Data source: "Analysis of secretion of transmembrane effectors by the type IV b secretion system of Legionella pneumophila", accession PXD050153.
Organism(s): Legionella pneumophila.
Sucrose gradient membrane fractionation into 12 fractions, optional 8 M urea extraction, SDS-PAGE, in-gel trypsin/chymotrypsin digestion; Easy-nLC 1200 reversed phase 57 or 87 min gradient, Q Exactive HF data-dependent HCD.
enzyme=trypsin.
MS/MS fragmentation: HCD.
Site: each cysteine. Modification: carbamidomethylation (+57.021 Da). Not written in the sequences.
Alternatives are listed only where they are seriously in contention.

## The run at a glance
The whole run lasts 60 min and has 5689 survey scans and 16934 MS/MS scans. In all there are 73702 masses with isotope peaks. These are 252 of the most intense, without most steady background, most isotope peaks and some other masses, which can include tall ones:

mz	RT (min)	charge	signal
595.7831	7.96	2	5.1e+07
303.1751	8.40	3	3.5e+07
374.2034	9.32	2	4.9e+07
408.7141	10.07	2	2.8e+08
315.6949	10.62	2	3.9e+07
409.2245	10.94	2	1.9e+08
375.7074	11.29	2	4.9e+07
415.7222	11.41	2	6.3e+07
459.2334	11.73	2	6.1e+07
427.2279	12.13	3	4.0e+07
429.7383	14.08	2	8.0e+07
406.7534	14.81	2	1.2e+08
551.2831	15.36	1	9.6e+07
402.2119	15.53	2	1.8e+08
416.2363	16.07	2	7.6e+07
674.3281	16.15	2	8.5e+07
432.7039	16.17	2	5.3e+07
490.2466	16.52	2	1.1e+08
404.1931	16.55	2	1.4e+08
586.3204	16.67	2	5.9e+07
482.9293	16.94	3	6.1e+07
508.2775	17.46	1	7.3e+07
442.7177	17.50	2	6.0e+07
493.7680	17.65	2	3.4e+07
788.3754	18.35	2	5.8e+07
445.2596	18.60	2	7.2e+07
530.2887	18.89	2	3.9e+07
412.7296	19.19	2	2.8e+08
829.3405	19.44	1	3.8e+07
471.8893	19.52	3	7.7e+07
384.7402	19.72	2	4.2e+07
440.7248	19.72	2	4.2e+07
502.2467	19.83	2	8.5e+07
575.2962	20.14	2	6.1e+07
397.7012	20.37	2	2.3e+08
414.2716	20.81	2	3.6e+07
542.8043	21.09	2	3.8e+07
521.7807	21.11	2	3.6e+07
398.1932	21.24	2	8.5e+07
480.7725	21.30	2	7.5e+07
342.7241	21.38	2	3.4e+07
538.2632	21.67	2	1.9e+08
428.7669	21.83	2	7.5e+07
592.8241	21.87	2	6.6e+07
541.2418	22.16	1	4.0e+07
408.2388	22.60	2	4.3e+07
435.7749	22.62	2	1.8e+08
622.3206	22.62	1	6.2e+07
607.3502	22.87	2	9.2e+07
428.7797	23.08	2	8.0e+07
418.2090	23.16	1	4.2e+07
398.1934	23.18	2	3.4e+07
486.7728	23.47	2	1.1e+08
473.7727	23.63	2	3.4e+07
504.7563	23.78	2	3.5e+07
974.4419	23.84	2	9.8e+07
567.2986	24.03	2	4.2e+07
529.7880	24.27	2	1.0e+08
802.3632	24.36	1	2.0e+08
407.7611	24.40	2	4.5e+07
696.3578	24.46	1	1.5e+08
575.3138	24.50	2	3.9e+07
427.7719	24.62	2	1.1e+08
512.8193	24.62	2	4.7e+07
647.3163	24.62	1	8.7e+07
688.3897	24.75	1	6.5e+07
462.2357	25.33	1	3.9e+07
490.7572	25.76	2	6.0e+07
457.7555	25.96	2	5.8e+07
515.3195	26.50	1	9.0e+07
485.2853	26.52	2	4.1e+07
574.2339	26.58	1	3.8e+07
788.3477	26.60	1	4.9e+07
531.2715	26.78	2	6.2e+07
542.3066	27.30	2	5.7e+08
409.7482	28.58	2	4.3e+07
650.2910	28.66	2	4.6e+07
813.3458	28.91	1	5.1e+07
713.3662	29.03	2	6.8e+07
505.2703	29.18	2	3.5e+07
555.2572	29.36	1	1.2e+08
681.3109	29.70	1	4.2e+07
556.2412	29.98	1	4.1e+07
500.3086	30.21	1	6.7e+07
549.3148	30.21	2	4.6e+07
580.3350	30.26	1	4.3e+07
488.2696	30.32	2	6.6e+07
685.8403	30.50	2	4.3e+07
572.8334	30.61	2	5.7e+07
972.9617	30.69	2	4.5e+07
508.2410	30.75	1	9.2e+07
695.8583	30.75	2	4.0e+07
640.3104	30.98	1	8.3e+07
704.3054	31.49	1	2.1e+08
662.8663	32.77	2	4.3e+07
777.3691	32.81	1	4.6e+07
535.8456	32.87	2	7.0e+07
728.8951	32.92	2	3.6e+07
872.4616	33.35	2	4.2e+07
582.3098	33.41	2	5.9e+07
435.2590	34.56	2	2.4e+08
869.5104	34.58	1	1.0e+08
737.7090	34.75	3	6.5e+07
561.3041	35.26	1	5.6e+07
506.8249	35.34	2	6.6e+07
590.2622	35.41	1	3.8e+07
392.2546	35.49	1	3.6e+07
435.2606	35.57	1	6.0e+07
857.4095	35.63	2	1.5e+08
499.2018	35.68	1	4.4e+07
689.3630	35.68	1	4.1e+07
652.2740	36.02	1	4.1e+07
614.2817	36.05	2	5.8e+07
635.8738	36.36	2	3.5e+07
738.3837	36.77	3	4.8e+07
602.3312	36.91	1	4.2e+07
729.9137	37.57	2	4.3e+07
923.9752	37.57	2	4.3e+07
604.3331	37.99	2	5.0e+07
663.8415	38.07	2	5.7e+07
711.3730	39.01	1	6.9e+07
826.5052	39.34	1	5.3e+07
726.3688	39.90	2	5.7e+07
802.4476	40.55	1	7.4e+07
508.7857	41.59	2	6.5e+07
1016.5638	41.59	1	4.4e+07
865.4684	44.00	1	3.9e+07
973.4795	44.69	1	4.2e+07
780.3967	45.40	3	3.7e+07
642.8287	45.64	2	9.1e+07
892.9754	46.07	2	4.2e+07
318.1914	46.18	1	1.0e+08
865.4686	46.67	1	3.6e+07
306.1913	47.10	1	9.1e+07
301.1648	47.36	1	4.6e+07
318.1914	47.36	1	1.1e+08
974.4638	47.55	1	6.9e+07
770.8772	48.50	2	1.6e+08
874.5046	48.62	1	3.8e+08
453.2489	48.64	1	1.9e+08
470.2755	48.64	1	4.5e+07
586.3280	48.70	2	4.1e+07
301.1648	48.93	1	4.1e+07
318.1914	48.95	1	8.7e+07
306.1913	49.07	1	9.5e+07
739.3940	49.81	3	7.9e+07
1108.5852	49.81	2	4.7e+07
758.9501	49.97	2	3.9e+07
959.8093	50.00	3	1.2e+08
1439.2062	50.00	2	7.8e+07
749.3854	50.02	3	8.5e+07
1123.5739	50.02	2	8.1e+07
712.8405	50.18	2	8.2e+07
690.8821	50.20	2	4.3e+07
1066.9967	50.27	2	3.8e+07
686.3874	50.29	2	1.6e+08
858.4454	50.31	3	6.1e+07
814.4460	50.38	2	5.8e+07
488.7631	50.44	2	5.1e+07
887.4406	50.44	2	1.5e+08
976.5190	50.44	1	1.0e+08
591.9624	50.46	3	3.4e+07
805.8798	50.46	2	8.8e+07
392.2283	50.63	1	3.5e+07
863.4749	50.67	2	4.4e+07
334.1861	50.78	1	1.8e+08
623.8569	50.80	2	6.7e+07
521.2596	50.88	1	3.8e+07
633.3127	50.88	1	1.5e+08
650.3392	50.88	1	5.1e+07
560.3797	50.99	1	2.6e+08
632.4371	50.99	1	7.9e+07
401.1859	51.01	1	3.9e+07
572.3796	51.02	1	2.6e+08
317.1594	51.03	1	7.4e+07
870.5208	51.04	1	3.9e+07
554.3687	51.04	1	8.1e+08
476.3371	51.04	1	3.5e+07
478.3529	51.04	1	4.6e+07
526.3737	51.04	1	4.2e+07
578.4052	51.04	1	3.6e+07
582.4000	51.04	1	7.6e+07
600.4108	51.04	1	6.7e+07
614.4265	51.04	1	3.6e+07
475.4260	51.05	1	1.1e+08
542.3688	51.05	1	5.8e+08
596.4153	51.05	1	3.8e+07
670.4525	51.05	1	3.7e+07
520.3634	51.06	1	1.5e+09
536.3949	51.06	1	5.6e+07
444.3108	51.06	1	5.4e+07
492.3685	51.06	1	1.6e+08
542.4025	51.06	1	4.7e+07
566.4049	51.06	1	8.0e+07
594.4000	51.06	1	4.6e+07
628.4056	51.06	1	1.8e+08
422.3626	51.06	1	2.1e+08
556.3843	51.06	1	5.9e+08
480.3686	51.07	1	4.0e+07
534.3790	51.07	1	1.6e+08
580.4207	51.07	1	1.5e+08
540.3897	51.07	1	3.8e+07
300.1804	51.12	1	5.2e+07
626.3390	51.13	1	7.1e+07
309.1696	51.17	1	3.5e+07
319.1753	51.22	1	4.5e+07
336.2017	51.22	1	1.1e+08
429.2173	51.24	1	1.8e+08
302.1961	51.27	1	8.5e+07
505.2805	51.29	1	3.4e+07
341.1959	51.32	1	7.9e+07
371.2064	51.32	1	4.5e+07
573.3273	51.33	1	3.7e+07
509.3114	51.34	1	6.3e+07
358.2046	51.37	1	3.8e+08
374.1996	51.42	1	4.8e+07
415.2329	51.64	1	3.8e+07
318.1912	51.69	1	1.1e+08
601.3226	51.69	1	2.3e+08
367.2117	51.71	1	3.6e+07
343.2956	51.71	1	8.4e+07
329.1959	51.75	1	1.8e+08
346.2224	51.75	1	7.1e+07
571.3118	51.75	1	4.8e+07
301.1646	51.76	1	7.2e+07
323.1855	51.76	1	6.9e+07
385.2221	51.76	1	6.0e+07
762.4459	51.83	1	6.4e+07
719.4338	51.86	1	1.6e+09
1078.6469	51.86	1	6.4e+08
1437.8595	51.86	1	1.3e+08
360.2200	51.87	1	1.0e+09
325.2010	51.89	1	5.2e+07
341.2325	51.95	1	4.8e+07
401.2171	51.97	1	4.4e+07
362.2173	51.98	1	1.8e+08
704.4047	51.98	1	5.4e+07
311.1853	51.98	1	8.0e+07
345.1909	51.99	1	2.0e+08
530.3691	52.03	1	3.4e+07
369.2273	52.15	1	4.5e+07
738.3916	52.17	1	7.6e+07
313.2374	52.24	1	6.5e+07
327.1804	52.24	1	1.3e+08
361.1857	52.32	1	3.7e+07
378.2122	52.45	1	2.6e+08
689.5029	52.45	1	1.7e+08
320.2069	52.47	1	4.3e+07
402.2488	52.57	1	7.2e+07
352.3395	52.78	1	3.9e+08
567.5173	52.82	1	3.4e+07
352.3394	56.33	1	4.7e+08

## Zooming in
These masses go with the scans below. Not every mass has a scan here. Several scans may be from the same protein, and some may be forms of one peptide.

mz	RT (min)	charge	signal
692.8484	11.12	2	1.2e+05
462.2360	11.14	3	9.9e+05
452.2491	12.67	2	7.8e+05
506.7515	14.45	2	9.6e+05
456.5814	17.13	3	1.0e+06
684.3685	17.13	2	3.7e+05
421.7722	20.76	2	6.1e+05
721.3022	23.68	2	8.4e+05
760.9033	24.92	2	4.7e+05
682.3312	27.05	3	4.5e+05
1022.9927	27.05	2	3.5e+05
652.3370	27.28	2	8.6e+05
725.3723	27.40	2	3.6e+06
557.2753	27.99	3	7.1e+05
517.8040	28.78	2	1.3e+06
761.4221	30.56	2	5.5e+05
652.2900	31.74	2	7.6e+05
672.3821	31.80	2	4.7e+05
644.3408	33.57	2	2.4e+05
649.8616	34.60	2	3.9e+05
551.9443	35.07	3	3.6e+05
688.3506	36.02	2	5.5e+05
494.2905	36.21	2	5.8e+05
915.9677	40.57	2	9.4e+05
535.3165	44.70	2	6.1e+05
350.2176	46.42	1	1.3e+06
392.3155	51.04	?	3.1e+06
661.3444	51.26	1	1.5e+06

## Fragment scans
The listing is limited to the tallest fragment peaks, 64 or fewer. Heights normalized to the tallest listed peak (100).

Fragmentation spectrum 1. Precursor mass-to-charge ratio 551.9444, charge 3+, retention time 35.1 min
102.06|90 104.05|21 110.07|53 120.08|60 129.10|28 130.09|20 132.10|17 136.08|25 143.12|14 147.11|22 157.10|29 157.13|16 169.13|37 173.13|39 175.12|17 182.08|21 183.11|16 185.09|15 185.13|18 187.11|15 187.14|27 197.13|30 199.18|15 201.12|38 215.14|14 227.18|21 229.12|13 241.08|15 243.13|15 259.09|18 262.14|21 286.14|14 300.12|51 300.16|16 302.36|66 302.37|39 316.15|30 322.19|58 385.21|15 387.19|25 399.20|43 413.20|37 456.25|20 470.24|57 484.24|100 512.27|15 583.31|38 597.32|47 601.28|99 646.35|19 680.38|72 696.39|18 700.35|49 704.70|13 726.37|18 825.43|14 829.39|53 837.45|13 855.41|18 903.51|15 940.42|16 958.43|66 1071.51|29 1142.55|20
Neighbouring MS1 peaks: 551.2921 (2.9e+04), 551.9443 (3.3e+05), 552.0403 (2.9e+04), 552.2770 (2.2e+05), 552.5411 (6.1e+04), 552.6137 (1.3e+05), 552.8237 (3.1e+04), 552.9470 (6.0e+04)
What it could be:
1. VPSDLAIEEVMAHDK (secure, 99%)
Labelled peaks:
102.06  imm E
104.05  imm M
110.07  imm H
129.10  y1-H2O
130.09  y1-NH3
147.11  y1
169.13  a2
197.13  b2
262.14  y2
300.12  internal-PSD
300.16  internal-DLA
316.15  internal-SDL
387.19  internal-SDLA
399.20  y3
413.20  internal-PSDL
470.24  y4
484.24  internal-PSDLA
512.27  b5
583.31  b6
597.32  internal-PSDLAI
601.28  y5
696.39  b7
700.35  y6
825.43  b8
829.39  y7
940.42  y8-H2O
958.43  y8
1071.51  y9
1142.55  y10

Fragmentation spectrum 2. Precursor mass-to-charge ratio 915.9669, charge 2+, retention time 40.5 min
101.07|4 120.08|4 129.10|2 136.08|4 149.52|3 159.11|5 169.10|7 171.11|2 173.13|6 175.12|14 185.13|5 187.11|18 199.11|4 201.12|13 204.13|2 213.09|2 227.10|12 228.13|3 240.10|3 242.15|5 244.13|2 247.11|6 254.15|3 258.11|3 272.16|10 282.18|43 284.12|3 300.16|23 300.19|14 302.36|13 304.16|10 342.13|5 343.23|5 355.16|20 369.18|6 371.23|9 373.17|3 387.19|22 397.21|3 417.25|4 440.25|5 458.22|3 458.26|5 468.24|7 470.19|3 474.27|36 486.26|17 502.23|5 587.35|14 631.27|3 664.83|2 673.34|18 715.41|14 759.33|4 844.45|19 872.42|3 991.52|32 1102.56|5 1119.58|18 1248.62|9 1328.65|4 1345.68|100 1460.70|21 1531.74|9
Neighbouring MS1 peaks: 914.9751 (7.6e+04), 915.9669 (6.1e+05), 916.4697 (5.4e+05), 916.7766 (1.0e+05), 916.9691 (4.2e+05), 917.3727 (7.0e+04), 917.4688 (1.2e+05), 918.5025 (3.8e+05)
What it could be:
1. VSLADPEQFEQIGLER (secure, 99%)
Labelled peaks:
101.07  imm Q
120.08  imm F
159.11  a2
169.10  b2-H2O
171.11  internal-IG
173.13  internal-SL-CO
175.12  y1
185.13  internal-LA
187.11  b2
199.11  internal-PE-CO
201.12  internal-SL
213.09  internal-DP
227.10  internal-PE
240.10  internal-EQ-H2O
242.15  internal-QI
254.15  internal-SLA-H2O
258.11  internal-EQ
272.16  internal-SLA
282.18  b3-H2O
284.12  internal-ADP
300.16  internal-LAD
300.19  b3
304.16  y2
342.13  internal-DPE
343.23  a4
355.16  internal-PEQ
371.23  b4
387.19  internal-SLAD
397.21  internal-LADP
417.25  y3
458.26  a5
468.24  b5-H2O
470.19  internal-DPEQ
474.27  y4
486.26  b5
502.23  internal-PEQF
587.35  y5
631.27  internal-PEQFE
664.83  y11-NH3^2+
673.34  y11^2+
715.41  y6
759.33  internal-PEQFEQ
844.45  y7
991.52  y8
1102.56  y9-NH3
1119.58  y9
1248.62  y10
1328.65  y11-NH3
1345.68  y11
1460.70  y12
1531.74  y13

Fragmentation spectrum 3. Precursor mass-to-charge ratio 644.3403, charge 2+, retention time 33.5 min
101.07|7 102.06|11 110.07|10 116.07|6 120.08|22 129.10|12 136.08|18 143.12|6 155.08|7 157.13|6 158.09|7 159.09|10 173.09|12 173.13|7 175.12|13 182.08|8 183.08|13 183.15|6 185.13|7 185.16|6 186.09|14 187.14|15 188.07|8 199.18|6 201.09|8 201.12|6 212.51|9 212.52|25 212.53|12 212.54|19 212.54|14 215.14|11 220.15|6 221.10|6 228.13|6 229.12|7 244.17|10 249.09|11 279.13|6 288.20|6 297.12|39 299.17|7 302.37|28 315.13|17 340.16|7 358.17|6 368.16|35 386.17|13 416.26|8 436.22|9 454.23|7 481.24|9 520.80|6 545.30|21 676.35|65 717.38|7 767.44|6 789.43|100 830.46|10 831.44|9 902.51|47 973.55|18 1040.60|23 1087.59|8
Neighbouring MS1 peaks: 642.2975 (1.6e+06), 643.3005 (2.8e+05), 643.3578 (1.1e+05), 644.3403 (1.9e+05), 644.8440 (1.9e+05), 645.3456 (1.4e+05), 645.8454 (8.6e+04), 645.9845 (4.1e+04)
What it could be:
1. EANALLMEQLR (secure, 99%)
Labelled peaks:
101.07  imm Q
102.06  a1
157.13  internal-AL-CO
158.09  y1-NH3
173.09  a2
175.12  y1
183.08  b2-H2O
185.13  internal-AL
186.09  internal-AN
201.09  b2
288.20  y2
297.12  b3-H2O
299.17  internal-NAL
315.13  b3
358.17  a4
368.16  b4-H2O
386.17  b4
416.26  y3
481.24  b5-H2O
545.30  y4
676.35  y5
789.43  y6
902.51  y7
973.55  y8
1087.59  y9

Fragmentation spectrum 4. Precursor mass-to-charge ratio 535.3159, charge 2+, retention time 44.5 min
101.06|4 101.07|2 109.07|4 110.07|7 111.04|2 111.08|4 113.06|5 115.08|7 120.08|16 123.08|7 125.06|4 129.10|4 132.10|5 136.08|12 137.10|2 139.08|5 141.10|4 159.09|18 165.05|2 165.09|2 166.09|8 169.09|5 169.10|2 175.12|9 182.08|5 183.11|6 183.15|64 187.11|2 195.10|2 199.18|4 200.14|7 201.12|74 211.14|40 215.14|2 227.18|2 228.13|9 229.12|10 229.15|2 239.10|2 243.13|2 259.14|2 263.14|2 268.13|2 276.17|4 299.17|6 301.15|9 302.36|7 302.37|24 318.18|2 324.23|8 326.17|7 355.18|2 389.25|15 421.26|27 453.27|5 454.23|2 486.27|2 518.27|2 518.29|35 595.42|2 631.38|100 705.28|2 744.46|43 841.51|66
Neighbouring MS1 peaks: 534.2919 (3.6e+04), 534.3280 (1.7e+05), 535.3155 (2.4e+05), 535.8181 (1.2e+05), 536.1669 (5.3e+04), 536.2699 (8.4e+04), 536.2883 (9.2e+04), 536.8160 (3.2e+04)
What it could be:
1. DLPLLEITR (secure, 99%)
Labelled peaks:
175.12  y1
183.15  internal-LP-CO
199.18  internal-LL-CO
201.12  a2
211.14  internal-LP
215.14  internal-IT
227.18  internal-LL
229.12  b2
243.13  internal-LE
259.14  y2-NH3
276.17  y2
324.23  internal-LPL
326.17  b3
389.25  y3
421.26  y7^2+
453.27  internal-PLLE
518.29  y4
631.38  y5
744.46  y6
841.51  y7

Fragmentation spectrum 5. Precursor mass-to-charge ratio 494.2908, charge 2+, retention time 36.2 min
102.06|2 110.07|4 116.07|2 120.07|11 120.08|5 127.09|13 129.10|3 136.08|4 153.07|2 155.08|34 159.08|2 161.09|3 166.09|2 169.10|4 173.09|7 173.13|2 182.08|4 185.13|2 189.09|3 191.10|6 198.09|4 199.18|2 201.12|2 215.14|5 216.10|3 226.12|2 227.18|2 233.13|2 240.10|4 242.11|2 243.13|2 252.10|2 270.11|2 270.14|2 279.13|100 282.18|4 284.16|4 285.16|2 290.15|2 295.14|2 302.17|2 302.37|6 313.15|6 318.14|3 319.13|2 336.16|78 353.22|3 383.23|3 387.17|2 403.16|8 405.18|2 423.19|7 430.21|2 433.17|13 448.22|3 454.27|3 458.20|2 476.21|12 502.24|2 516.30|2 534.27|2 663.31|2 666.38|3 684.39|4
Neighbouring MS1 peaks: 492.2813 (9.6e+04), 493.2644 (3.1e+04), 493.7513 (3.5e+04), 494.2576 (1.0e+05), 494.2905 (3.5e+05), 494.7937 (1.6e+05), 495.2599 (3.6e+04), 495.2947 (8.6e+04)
What it could be:
1. TSILTPAIAT (favoured, 70%)
2. TSILTPALAT (outside chance, 20%)
I/L variants: identical fragment masses.
Labelled peaks under the best match:
102.06  y1-H2O
120.07  y1
161.09  a2
173.09  y2-H2O
189.09  b2
191.10  y2
284.16  b3-H2O
302.17  b3
454.27  y5-H2O
516.30  b5
666.38  b7-H2O
684.39  b7

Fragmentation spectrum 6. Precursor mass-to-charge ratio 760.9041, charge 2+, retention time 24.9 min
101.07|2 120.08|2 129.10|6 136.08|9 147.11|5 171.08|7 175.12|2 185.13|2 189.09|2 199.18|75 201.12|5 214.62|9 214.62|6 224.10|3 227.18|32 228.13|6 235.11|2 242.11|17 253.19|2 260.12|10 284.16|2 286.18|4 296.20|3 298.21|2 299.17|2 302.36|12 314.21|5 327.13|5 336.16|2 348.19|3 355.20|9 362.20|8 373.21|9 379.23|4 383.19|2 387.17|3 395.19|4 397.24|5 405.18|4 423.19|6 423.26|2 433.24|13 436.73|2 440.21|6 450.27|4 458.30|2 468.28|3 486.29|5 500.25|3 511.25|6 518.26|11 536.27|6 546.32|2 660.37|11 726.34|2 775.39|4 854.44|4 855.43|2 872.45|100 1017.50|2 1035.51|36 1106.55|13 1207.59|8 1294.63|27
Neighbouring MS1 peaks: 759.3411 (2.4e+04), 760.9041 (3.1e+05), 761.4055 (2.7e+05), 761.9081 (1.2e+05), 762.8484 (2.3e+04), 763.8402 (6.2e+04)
What it could be:
1. LISTAYPDNIASQK (secure, 99%)
Labelled peaks:
101.07  imm Q
129.10  y1-H2O
136.08  imm Y
147.11  y1
171.08  internal-ST-H2O
185.13  internal-IA
189.09  internal-ST
199.18  a2
201.12  internal-IS
227.18  b2
228.13  internal-NI
235.11  internal-AY
242.11  internal-STA-H2O
260.12  internal-STA
296.20  b3-H2O
299.17  internal-NIA
314.21  b3
327.13  internal-PDN
336.16  internal-TAY
362.20  y3
373.21  internal-ISTA
397.24  b4-H2O
423.19  internal-STAY
433.24  y4
436.73  y8^2+
440.21  internal-PDNI
458.30  a5
468.28  b5-H2O
486.29  b5
511.25  internal-PDNIA
518.26  y9^2+
546.32  y5
660.37  y6
775.39  y7
854.44  y8-H2O
855.43  y8-NH3
872.45  y8
1017.50  y9-H2O
1035.51  y9
1106.55  y10
1207.59  y11
1294.63  y12

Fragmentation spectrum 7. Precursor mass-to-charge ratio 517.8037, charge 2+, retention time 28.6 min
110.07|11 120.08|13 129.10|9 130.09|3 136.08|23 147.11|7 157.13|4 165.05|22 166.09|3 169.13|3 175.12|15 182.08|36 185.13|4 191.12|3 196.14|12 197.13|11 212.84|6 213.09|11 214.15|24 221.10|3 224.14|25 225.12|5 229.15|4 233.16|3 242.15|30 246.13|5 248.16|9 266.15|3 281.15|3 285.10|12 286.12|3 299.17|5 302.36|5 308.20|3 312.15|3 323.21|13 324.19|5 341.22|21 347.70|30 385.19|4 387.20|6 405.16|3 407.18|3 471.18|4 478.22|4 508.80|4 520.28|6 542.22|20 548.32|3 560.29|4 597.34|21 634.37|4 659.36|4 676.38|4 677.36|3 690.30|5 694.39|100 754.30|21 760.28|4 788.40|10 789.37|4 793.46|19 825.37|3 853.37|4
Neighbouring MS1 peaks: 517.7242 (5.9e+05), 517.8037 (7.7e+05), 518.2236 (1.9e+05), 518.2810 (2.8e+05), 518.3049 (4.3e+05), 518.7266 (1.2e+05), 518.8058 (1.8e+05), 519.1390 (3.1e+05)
What it could be:
1. QLVPPLPDR (secure, 99%)
Labelled peaks:
169.13  internal-VP-CO
175.12  y1
197.13  internal-VP
213.09  internal-PD
214.15  a2
224.14  b2-H2O
225.12  b2-NH3
242.15  b2
299.17  y5^2+
308.20  internal-PPL
323.21  b3-H2O
324.19  b3-NH3
341.22  b3
347.70  y6^2+
387.20  y3
508.80  precursor-H2O^2+
520.28  internal-PPLPD
597.34  y5
676.38  y6-H2O
677.36  y6-NH3
694.39  y6
793.46  y7

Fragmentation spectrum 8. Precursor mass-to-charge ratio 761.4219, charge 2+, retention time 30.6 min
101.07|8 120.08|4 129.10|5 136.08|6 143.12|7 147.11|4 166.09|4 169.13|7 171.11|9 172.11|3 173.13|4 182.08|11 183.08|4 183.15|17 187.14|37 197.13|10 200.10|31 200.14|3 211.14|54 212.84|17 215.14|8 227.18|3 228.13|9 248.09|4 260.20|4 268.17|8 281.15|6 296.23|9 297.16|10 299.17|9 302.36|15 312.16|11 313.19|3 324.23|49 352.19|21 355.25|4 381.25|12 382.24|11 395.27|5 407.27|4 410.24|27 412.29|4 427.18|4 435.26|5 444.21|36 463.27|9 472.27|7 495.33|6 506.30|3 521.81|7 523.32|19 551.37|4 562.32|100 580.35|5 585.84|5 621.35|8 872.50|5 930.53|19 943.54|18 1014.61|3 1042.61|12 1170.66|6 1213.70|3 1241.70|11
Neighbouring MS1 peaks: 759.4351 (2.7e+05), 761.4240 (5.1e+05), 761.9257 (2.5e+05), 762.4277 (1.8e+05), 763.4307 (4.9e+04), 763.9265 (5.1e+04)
What it could be: not identified

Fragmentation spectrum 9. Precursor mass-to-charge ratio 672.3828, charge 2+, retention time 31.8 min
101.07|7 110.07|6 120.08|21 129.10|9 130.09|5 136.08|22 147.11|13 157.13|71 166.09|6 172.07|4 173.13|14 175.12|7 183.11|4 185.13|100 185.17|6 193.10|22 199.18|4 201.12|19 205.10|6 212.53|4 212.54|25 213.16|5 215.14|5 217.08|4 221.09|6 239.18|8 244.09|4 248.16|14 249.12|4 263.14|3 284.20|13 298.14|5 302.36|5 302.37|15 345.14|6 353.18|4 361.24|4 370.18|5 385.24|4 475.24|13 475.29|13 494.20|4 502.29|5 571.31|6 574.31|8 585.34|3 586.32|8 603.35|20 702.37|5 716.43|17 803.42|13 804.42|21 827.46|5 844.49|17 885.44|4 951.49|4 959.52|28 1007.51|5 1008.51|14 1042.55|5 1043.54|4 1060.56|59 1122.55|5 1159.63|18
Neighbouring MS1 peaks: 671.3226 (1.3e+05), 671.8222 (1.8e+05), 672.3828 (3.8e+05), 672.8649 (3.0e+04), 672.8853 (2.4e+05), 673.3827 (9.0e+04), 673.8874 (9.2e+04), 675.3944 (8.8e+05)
What it could be:
1. ALVTDQIQNLTK (secure, 99%)
Labelled peaks:
101.07  imm Q
129.10  y1-H2O
130.09  y1-NH3
147.11  y1
157.13  a2
173.13  internal-VT-CO
183.11  internal-VT-H2O
185.13  b2
185.17  internal-LV-CO
201.12  internal-VT
213.16  internal-LV
215.14  internal-LT
217.08  internal-TD
244.09  internal-DQ
248.16  y2
284.20  b3
345.14  internal-TDQ
361.24  y3
385.24  b4
475.29  y4
571.31  y10-H2O^2+
585.34  y5-H2O
586.32  y5-NH3
603.35  y5
716.43  y6
827.46  y7-NH3
844.49  y7
959.52  y8
1042.55  y9-H2O
1043.54  y9-NH3
1060.56  y9
1159.63  y10

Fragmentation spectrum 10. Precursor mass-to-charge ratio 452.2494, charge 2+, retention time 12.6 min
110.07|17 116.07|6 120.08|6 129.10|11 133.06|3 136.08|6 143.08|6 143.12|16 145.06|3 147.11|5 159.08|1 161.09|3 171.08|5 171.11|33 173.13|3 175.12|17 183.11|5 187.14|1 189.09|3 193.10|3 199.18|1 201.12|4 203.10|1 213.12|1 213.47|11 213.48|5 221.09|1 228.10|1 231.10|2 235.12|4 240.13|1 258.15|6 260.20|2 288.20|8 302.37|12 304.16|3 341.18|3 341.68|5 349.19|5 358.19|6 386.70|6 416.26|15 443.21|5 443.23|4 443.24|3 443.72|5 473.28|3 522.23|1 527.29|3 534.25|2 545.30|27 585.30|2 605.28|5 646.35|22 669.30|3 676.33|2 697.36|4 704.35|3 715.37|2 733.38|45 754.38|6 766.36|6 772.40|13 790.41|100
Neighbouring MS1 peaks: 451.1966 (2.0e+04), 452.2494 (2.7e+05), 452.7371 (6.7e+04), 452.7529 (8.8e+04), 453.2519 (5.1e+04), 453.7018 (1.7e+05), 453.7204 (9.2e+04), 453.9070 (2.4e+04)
What it could be:
1. LGSTEQLR (secure, 99%)
Labelled peaks:
143.12  a2
145.06  internal-GS
161.09  internal-ST-CO
171.08  internal-ST-H2O
171.11  b2
175.12  y1
189.09  internal-ST
203.10  internal-TE-CO
231.10  internal-TE
240.13  b3-H2O
258.15  b3
288.20  y2
341.18  b4-H2O
358.19  y6-H2O^2+
386.70  y7-H2O^2+
416.26  y3
443.24  precursor-H2O^2+
527.29  y4-H2O
545.30  y4
646.35  y5
715.37  y6-H2O
733.38  y6
772.40  y7-H2O
790.41  y7

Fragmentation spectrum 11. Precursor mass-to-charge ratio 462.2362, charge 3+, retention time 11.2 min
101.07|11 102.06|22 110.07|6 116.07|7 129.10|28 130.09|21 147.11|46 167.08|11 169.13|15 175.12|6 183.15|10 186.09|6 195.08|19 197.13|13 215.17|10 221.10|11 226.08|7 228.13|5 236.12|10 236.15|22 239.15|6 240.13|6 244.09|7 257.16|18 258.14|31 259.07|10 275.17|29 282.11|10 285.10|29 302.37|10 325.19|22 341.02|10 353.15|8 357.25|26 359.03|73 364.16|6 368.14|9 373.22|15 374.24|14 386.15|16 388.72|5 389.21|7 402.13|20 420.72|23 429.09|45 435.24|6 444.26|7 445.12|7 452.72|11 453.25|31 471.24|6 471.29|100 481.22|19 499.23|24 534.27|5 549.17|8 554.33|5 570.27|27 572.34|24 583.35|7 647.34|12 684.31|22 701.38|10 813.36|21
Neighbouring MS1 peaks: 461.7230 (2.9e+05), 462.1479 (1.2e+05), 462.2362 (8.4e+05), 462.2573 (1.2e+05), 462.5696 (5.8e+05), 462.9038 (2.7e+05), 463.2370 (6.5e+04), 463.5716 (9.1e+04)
What it could be:
1. M(ox)HTIANETPVQK (secure, 99%)
Labelled peaks:
101.07  imm Q
102.06  imm E
110.07  imm H
129.10  y1-H2O
130.09  y1-NH3
147.11  y1
169.13  internal-PV-CO
186.09  internal-AN
197.13  internal-PV
221.10  b2-CH4SO
226.08  internal-NE-H2O
228.13  internal-VQ
236.15  y4^2+
244.09  internal-NE
257.16  y2-H2O
258.14  y2-NH3
275.17  y2
285.10  b2
325.19  internal-PVQ
368.14  b3-H2O
374.24  y3
386.15  b3
435.24  b4-CH4SO
471.24  a4
471.29  y4
481.22  b4-H2O
499.23  b4
554.33  y5-H2O
570.27  b5
572.34  y5
684.31  b6
701.38  y6
813.36  b7

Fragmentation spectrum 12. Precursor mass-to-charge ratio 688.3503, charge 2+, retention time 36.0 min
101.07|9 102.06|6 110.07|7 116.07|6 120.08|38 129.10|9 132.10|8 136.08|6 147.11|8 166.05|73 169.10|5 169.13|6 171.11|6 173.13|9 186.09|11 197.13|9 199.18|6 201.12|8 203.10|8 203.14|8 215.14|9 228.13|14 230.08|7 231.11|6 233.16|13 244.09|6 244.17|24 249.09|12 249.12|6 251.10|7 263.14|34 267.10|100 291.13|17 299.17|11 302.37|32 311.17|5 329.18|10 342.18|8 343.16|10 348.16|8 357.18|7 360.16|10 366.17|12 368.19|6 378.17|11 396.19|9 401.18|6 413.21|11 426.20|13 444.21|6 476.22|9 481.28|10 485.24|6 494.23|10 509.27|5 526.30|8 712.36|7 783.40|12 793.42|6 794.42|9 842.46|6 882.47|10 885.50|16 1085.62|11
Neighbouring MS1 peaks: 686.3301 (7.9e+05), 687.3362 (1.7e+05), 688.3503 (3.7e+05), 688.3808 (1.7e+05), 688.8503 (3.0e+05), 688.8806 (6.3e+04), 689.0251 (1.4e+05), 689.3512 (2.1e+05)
What it could be: no confident match

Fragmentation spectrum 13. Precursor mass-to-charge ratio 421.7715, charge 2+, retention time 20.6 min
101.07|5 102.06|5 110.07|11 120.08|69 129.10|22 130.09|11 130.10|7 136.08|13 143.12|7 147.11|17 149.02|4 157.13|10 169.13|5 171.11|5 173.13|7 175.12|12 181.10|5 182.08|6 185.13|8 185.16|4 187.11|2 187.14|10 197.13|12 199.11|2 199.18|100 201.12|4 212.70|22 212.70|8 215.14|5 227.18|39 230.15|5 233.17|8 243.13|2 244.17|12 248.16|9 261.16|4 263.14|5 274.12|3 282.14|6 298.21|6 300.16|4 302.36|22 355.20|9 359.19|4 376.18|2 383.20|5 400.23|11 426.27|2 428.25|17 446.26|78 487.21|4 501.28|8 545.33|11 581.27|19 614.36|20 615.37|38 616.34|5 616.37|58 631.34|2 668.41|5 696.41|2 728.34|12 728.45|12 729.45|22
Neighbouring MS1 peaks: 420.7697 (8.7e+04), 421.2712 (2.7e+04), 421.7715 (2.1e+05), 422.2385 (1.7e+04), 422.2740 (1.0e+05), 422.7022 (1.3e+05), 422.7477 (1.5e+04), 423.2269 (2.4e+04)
What it could be:
1. ILAVPTTK (secure, 99%)
Labelled peaks:
129.10  y1-H2O
130.09  y1-NH3
143.12  internal-AV-CO
147.11  y1
157.13  internal-LA-CO
169.13  internal-VP-CO
171.11  internal-AV
181.10  internal-PT-H2O
185.13  internal-LA
197.13  internal-VP
199.11  internal-PT
199.18  a2
227.18  b2
230.15  y2-H2O
248.16  y2
282.14  internal-PTT-H2O
298.21  b3
300.16  internal-PTT
428.25  y4-H2O
446.26  y4
545.33  y5
616.37  y6
729.45  y7

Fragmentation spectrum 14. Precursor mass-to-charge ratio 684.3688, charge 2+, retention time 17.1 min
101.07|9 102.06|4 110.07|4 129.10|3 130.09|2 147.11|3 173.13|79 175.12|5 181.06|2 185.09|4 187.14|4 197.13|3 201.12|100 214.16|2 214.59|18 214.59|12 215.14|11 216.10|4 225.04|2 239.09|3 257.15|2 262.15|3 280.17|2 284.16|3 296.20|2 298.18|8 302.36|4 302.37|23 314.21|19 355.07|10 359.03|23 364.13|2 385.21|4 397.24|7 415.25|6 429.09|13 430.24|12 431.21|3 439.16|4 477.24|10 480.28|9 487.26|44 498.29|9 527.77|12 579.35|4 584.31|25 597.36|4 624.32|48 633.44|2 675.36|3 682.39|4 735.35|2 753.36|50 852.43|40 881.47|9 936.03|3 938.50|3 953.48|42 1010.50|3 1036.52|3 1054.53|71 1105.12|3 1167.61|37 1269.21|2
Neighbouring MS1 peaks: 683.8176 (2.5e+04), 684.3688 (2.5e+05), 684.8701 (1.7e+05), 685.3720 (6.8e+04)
What it could be:
1. TVITTVEHGPASR (secure, 99%)
Labelled peaks:
102.06  imm E
110.07  imm H
173.13  a2
175.12  y1
187.14  internal-IT-CO
197.13  internal-IT-H2O
201.12  b2
215.14  internal-IT
262.15  y2
296.20  b3-H2O
314.21  b3
397.24  b4-H2O
415.25  b4
430.24  y4
431.21  internal-TTVE
477.24  y9^2+
487.26  y5
498.29  b5-H2O
527.77  y10^2+
584.31  y11^2+
597.36  b6-H2O
624.32  y6
675.36  precursor-H2O^2+
735.35  y7-H2O
753.36  y7
852.43  y8
881.47  b8
938.50  b9
953.48  y9
1036.52  y10-H2O
1054.53  y10
1167.61  y11

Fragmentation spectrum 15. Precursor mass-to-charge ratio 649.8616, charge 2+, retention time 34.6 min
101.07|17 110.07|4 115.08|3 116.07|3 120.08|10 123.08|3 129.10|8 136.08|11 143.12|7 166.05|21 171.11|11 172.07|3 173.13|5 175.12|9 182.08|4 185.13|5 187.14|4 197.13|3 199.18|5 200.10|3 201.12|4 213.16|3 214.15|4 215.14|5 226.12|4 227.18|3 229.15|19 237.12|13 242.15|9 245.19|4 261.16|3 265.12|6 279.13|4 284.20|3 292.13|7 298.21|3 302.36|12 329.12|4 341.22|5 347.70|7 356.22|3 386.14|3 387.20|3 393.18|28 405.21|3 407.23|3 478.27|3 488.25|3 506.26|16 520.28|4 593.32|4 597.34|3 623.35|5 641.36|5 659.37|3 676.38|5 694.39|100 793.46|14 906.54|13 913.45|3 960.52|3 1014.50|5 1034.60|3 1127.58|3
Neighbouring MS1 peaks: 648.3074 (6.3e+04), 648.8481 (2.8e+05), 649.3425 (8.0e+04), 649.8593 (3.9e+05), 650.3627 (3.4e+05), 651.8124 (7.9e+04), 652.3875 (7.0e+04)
Relative to scan 7, this peptide measures about 264.12 Da heavier. The peaks in common include that scan's y1, y3, y5, y6, y6^2+ and y7. Moved by the same mass: that scan's b2 to 506.26 (b4 here).
What it could be:
1. TYQLVPPLPDR (secure, 99%)
Labelled peaks:
101.07  imm Q
136.08  imm Y
175.12  y1
197.13  internal-VP
213.16  internal-LV
214.15  internal-QL-CO
237.12  a2
242.15  internal-QL
265.12  b2
292.13  internal-YQ
341.22  internal-QLV
347.70  y6^2+
387.20  y3
393.18  b3
405.21  internal-YQL
478.27  a4
488.25  b4-H2O
506.26  b4
520.28  internal-PPLPD
597.34  y5
676.38  y6-H2O
694.39  y6
793.46  y7
906.54  y8
1034.60  y9

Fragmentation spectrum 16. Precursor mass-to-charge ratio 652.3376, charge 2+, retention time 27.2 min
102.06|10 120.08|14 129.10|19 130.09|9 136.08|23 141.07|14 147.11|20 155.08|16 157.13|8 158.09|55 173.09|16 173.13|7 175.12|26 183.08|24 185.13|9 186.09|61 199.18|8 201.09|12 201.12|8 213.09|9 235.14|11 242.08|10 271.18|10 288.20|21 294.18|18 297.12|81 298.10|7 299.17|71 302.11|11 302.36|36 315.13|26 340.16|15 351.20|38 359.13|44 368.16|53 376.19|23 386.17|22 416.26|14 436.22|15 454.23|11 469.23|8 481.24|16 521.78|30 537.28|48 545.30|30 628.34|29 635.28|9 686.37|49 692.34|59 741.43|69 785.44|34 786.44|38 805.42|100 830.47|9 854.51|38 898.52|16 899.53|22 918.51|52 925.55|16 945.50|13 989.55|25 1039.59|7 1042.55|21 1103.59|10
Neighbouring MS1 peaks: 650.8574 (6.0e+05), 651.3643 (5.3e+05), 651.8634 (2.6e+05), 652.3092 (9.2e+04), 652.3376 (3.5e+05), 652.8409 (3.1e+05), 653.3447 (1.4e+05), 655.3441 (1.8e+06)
Compared with scan 3, this peptide measures about 15.99 Da heavier. The peaks in common include scan 3's b2, b3, b4, y1, y2, y3 and y4. Shifted by that mass: that scan's y5 to 692.34, y6 to 805.42, y7 to 918.51, y8 to 989.55, y9 to 1103.59.
What it could be:
1. EANALLM(ox)EQLR (secure, 99%)
Labelled peaks:
102.06  a1
157.13  internal-AL-CO
158.09  y1-NH3
173.09  a2
175.12  y1
183.08  b2-H2O
185.13  internal-AL
186.09  internal-AN
201.09  b2
271.18  y2-NH3
288.20  y2
297.12  b3-H2O
298.10  b3-NH3
299.17  internal-NAL
315.13  b3
368.16  b4-H2O
386.17  b4
416.26  y3
481.24  b5-H2O
545.30  y4
628.34  y5-CH4SO
692.34  y5
741.43  y6-CH4SO
805.42  y6
854.51  y7-CH4SO
918.51  y7
925.55  y8-CH4SO
989.55  y8
1039.59  y9-CH4SO
1103.59  y9

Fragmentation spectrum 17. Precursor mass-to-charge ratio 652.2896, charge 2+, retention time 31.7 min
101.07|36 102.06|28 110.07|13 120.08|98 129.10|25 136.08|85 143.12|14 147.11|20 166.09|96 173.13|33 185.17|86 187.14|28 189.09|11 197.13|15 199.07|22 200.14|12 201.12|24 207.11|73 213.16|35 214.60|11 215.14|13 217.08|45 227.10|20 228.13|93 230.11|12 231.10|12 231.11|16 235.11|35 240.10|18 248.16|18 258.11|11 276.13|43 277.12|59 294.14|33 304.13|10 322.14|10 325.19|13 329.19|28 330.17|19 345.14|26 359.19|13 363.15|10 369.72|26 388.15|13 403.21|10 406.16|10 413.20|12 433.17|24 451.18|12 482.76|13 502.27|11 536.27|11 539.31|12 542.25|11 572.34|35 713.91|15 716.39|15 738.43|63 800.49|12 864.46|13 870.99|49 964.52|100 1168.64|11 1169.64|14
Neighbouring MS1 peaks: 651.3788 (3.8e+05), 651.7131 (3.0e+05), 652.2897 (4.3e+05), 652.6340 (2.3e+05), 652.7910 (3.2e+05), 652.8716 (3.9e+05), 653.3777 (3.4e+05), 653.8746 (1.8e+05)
What it could be:
1. AYSELTESEQF (secure, 99%)
Labelled peaks:
101.07  imm Q
102.06  imm E
120.08  imm F
136.08  imm Y
166.09  y1
207.11  a2
235.11  b2
276.13  y2-H2O
277.12  y2-NH3
294.14  y2
304.13  b3-H2O
322.14  b3
330.17  internal-SEL
345.14  internal-SEQ
406.16  y3-NH3
433.17  b4-H2O
451.18  b4

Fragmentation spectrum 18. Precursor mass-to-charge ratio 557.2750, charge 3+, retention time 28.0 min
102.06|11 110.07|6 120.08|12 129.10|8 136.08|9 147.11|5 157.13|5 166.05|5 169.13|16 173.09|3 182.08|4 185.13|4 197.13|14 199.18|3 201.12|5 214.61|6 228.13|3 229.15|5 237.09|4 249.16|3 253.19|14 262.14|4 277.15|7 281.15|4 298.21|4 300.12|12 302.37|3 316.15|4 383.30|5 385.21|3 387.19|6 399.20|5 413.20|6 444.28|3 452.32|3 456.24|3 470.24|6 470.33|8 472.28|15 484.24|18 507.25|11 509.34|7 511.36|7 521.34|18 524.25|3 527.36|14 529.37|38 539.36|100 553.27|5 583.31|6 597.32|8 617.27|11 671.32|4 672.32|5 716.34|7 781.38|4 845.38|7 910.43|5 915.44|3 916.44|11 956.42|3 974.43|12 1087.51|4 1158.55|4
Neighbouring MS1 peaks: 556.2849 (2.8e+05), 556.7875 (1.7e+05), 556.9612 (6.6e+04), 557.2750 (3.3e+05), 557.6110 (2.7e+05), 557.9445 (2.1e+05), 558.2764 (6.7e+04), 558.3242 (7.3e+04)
Relative to scan 1, the neutral mass is about 15.99 Da heavier. The peaks in common include scan 1's b2, b6, y1, y2, y3 and y4. Moved by the same mass: that scan's y5 to 617.27, y6 to 716.34, y7 to 845.38, y8 to 974.43, y9 to 1087.51.
What it could be:
1. VPSDLAIEEVM(ox)AHDK (secure, 99%)
Labelled peaks:
102.06  imm E
110.07  imm H
129.10  y1-H2O
147.11  y1
169.13  a2
197.13  b2
262.14  y2
399.20  y3
470.24  y4
524.25  y14^3+
553.27  y5-CH4SO
583.31  b6
617.27  y5
716.34  y6
781.38  y7-CH4SO
845.38  y7
910.43  y8-CH4SO
956.42  y8-H2O
974.43  y8
1087.51  y9
1158.55  y10

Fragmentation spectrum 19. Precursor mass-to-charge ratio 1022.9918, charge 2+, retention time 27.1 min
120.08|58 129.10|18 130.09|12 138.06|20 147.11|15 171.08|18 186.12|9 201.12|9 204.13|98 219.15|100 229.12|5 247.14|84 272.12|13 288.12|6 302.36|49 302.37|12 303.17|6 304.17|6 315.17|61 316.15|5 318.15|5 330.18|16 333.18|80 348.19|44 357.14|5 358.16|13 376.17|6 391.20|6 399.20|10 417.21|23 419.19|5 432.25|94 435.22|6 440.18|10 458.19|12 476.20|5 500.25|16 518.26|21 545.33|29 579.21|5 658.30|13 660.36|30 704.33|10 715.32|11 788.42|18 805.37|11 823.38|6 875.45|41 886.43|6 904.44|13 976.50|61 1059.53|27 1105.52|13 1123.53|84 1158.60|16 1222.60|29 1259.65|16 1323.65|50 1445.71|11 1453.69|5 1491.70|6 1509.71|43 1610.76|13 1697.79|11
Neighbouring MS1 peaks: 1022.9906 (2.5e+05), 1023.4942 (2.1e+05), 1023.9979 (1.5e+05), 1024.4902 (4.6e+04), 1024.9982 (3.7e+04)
What it could be:
1. FVTSTGETVM(ox)TSQDIVEGK (secure, 99%)
Labelled peaks:
120.08  imm F
129.10  y1-H2O
130.09  y1-NH3
147.11  y1
186.12  y2-H2O
201.12  internal-VT
204.13  y2
219.15  a2
229.12  internal-DI
247.14  b2
288.12  internal-TGE
315.17  y3-H2O
316.15  y3-NH3
330.18  b3-H2O
333.18  y3
348.19  b3
417.21  b4-H2O
432.25  y4
435.22  b4
518.26  b5-H2O
545.33  y5
660.36  y6
704.33  b7-H2O
788.42  y7
805.37  b8-H2O
823.38  b8
875.45  y8
904.44  b9-H2O
976.50  y9
1059.53  y10-CH4SO
1105.52  y10-H2O
1123.53  y10
1158.60  y11-CH4SO
1222.60  y11
1259.65  y12-CH4SO
1323.65  y12
1445.71  y14-CH4SO
1491.70  y14-H2O
1509.71  y14
1610.76  y15
1697.79  y16

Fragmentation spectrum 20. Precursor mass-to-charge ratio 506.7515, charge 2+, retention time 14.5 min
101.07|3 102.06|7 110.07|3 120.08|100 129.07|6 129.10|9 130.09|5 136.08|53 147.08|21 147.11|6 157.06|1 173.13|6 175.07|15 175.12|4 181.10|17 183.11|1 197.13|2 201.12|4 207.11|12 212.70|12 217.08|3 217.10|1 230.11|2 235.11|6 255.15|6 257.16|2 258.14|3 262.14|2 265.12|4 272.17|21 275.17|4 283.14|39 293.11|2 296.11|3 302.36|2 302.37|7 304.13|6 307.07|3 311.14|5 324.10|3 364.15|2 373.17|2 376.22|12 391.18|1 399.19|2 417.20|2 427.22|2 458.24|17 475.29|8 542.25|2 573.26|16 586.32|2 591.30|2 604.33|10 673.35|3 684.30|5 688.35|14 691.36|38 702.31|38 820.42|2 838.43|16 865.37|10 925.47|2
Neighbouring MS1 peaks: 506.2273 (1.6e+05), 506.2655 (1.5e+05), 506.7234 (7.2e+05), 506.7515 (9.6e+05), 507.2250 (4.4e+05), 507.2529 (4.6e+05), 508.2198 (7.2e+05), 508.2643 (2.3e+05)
What it could be:
1. SSFSEVTQK (secure, 99%)
Labelled peaks:
101.07  imm Q
102.06  imm E
120.08  imm F
129.10  y1-H2O
130.09  y1-NH3
147.08  a2
147.11  y1
157.06  b2-H2O
173.13  internal-VT-CO
175.07  b2
183.11  internal-VT-H2O
201.12  internal-VT
207.11  internal-SF-CO
217.08  internal-SE
217.10  internal-SF-H2O
230.11  internal-TQ
235.11  internal-SF
257.16  y2-H2O
258.14  y2-NH3
275.17  y2
304.13  b3-H2O
364.15  internal-FSE
376.22  y3
417.20  internal-SEVT
475.29  y4
586.32  y5-H2O
604.33  y5
673.35  y6-H2O
691.36  y6
820.42  y7-H2O
838.43  y7
925.47  y8

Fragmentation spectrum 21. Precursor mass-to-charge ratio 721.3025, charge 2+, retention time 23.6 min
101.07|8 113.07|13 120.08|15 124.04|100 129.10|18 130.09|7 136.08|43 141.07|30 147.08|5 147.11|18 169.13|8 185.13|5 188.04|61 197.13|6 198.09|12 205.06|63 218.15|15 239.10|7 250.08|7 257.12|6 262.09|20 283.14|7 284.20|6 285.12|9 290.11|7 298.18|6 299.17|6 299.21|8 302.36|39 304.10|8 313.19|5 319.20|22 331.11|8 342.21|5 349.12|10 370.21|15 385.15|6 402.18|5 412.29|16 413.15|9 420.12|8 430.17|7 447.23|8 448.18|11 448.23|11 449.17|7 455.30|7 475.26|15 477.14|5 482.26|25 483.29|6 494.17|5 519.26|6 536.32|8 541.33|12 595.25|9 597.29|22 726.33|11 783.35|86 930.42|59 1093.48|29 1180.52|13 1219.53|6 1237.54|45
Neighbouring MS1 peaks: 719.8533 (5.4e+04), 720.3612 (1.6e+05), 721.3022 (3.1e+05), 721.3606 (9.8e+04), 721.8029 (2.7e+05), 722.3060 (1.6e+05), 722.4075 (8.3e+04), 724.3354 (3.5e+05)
What it could be:
1. GM(ox)GSYFGEDYTAK (secure, 99%)
Labelled peaks:
120.08  imm F
129.10  y1-H2O
130.09  y1-NH3
136.08  imm Y
141.07  b2-CH4SO
147.11  y1
198.09  b3-CH4SO
205.06  b2
218.15  y2
262.09  b3
285.12  b4-CH4SO
319.20  y3
331.11  b4-H2O
349.12  b4
448.18  b5-CH4SO
449.17  internal-FGED
482.26  y4
494.17  b5-H2O
595.25  b6-CH4SO
597.29  y5
726.33  y6
783.35  y7
930.42  y8
1093.48  y9
1180.52  y10
1219.53  y11-H2O
1237.54  y11

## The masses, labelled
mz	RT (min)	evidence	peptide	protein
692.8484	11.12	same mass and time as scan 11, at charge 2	M(ox)HTIANETPVQK	Nitric oxide reductase subunit B (A0AAN5PI23)
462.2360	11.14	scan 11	M(ox)HTIANETPVQK	Nitric oxide reductase subunit B (A0AAN5PI23)
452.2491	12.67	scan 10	LGSTEQLR	Pilus assembly protein FimV (A0AAN5PFT1)
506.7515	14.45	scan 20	SSFSEVTQK	Zinc metalloproteinase (P21347)
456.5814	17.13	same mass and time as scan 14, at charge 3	TVITTVEHGPASR	Pilus assembly protein FimV (A0AAN5PFT1)
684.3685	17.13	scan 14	TVITTVEHGPASR	Pilus assembly protein FimV (A0AAN5PFT1)
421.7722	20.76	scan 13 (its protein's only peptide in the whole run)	ILAVPTTK	ppa (rests on one peptide)
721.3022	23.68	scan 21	GM(ox)GSYFGEDYTAK	Nitric oxide reductase subunit B (A0AAN5PI23)
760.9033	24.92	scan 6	LISTAYPDNIASQK	Aminoglycoside (3'') (9) adenylyltransferase (A0AAN5PI24)
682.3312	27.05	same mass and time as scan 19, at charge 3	FVTSTGETVM(ox)TSQDIVEGK	Nitric oxide reductase subunit B (A0AAN5PI23)
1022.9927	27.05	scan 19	FVTSTGETVM(ox)TSQDIVEGK	Nitric oxide reductase subunit B (A0AAN5PI23)
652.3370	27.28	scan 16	EANALLM(ox)EQLR	Pilus assembly protein FimV (A0AAN5PFT1)
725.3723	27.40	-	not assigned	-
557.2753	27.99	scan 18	VPSDLAIEEVM(ox)AHDK	Pilus assembly protein FimV (A0AAN5PFT1)
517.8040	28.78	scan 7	QLVPPLPDR	Nitric oxide reductase subunit B (A0AAN5PI23)
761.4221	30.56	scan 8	not assigned	-
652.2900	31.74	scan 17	AYSELTESEQF	Nitric oxide reductase subunit B (A0AAN5PI23)
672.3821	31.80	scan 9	ALVTDQIQNLTK	Aminoglycoside (3'') (9) adenylyltransferase (A0AAN5PI24)
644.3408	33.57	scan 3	EANALLMEQLR	Pilus assembly protein FimV (A0AAN5PFT1)
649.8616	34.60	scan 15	TYQLVPPLPDR	Nitric oxide reductase subunit B (A0AAN5PI23)
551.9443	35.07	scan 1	VPSDLAIEEVMAHDK	Pilus assembly protein FimV (A0AAN5PFT1)
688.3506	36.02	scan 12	not assigned	-
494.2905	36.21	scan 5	TSILTPAIAT (I or L uncertain)	Nitric oxide reductase subunit B (A0AAN5PI23)
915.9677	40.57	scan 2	VSLADPEQFEQIGLER	Pilus assembly protein FimV (A0AAN5PFT1)
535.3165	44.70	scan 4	DLPLLEITR	Zinc metalloproteinase (P21347)
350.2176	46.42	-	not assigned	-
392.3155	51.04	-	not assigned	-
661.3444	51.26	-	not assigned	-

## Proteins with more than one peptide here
- Scans 1, 2, 3, 10, 14, 16 and 18: 5 peptides of Pilus assembly protein FimV (JBJ86_02165, A0AAN5PFT1). These scans cover residues 56-71, 162-174, 246-260, 363-373 and 540-547 of its 813 residues.
- Scans 4 and 20: 2 peptides of Zinc metalloproteinase (P21347). These scans cover residues 33-41 and 231-239 of its 543 residues.
- Scans 5, 7, 11, 15, 17, 19 and 21: 7 peptides of Nitric oxide reductase subunit B (JBJ86_10705, A0AAN5PI23). These scans cover residues 23-34, 67-96, 112-124, 145-155 and 174-183 of its 802 residues.
- Scans 6 and 9: 2 peptides of Aminoglycoside (3'') (9) adenylyltransferase (JBJ86_13870, A0AAN5PI24). These scans cover residues 130-143 and 341-352 of its 601 residues.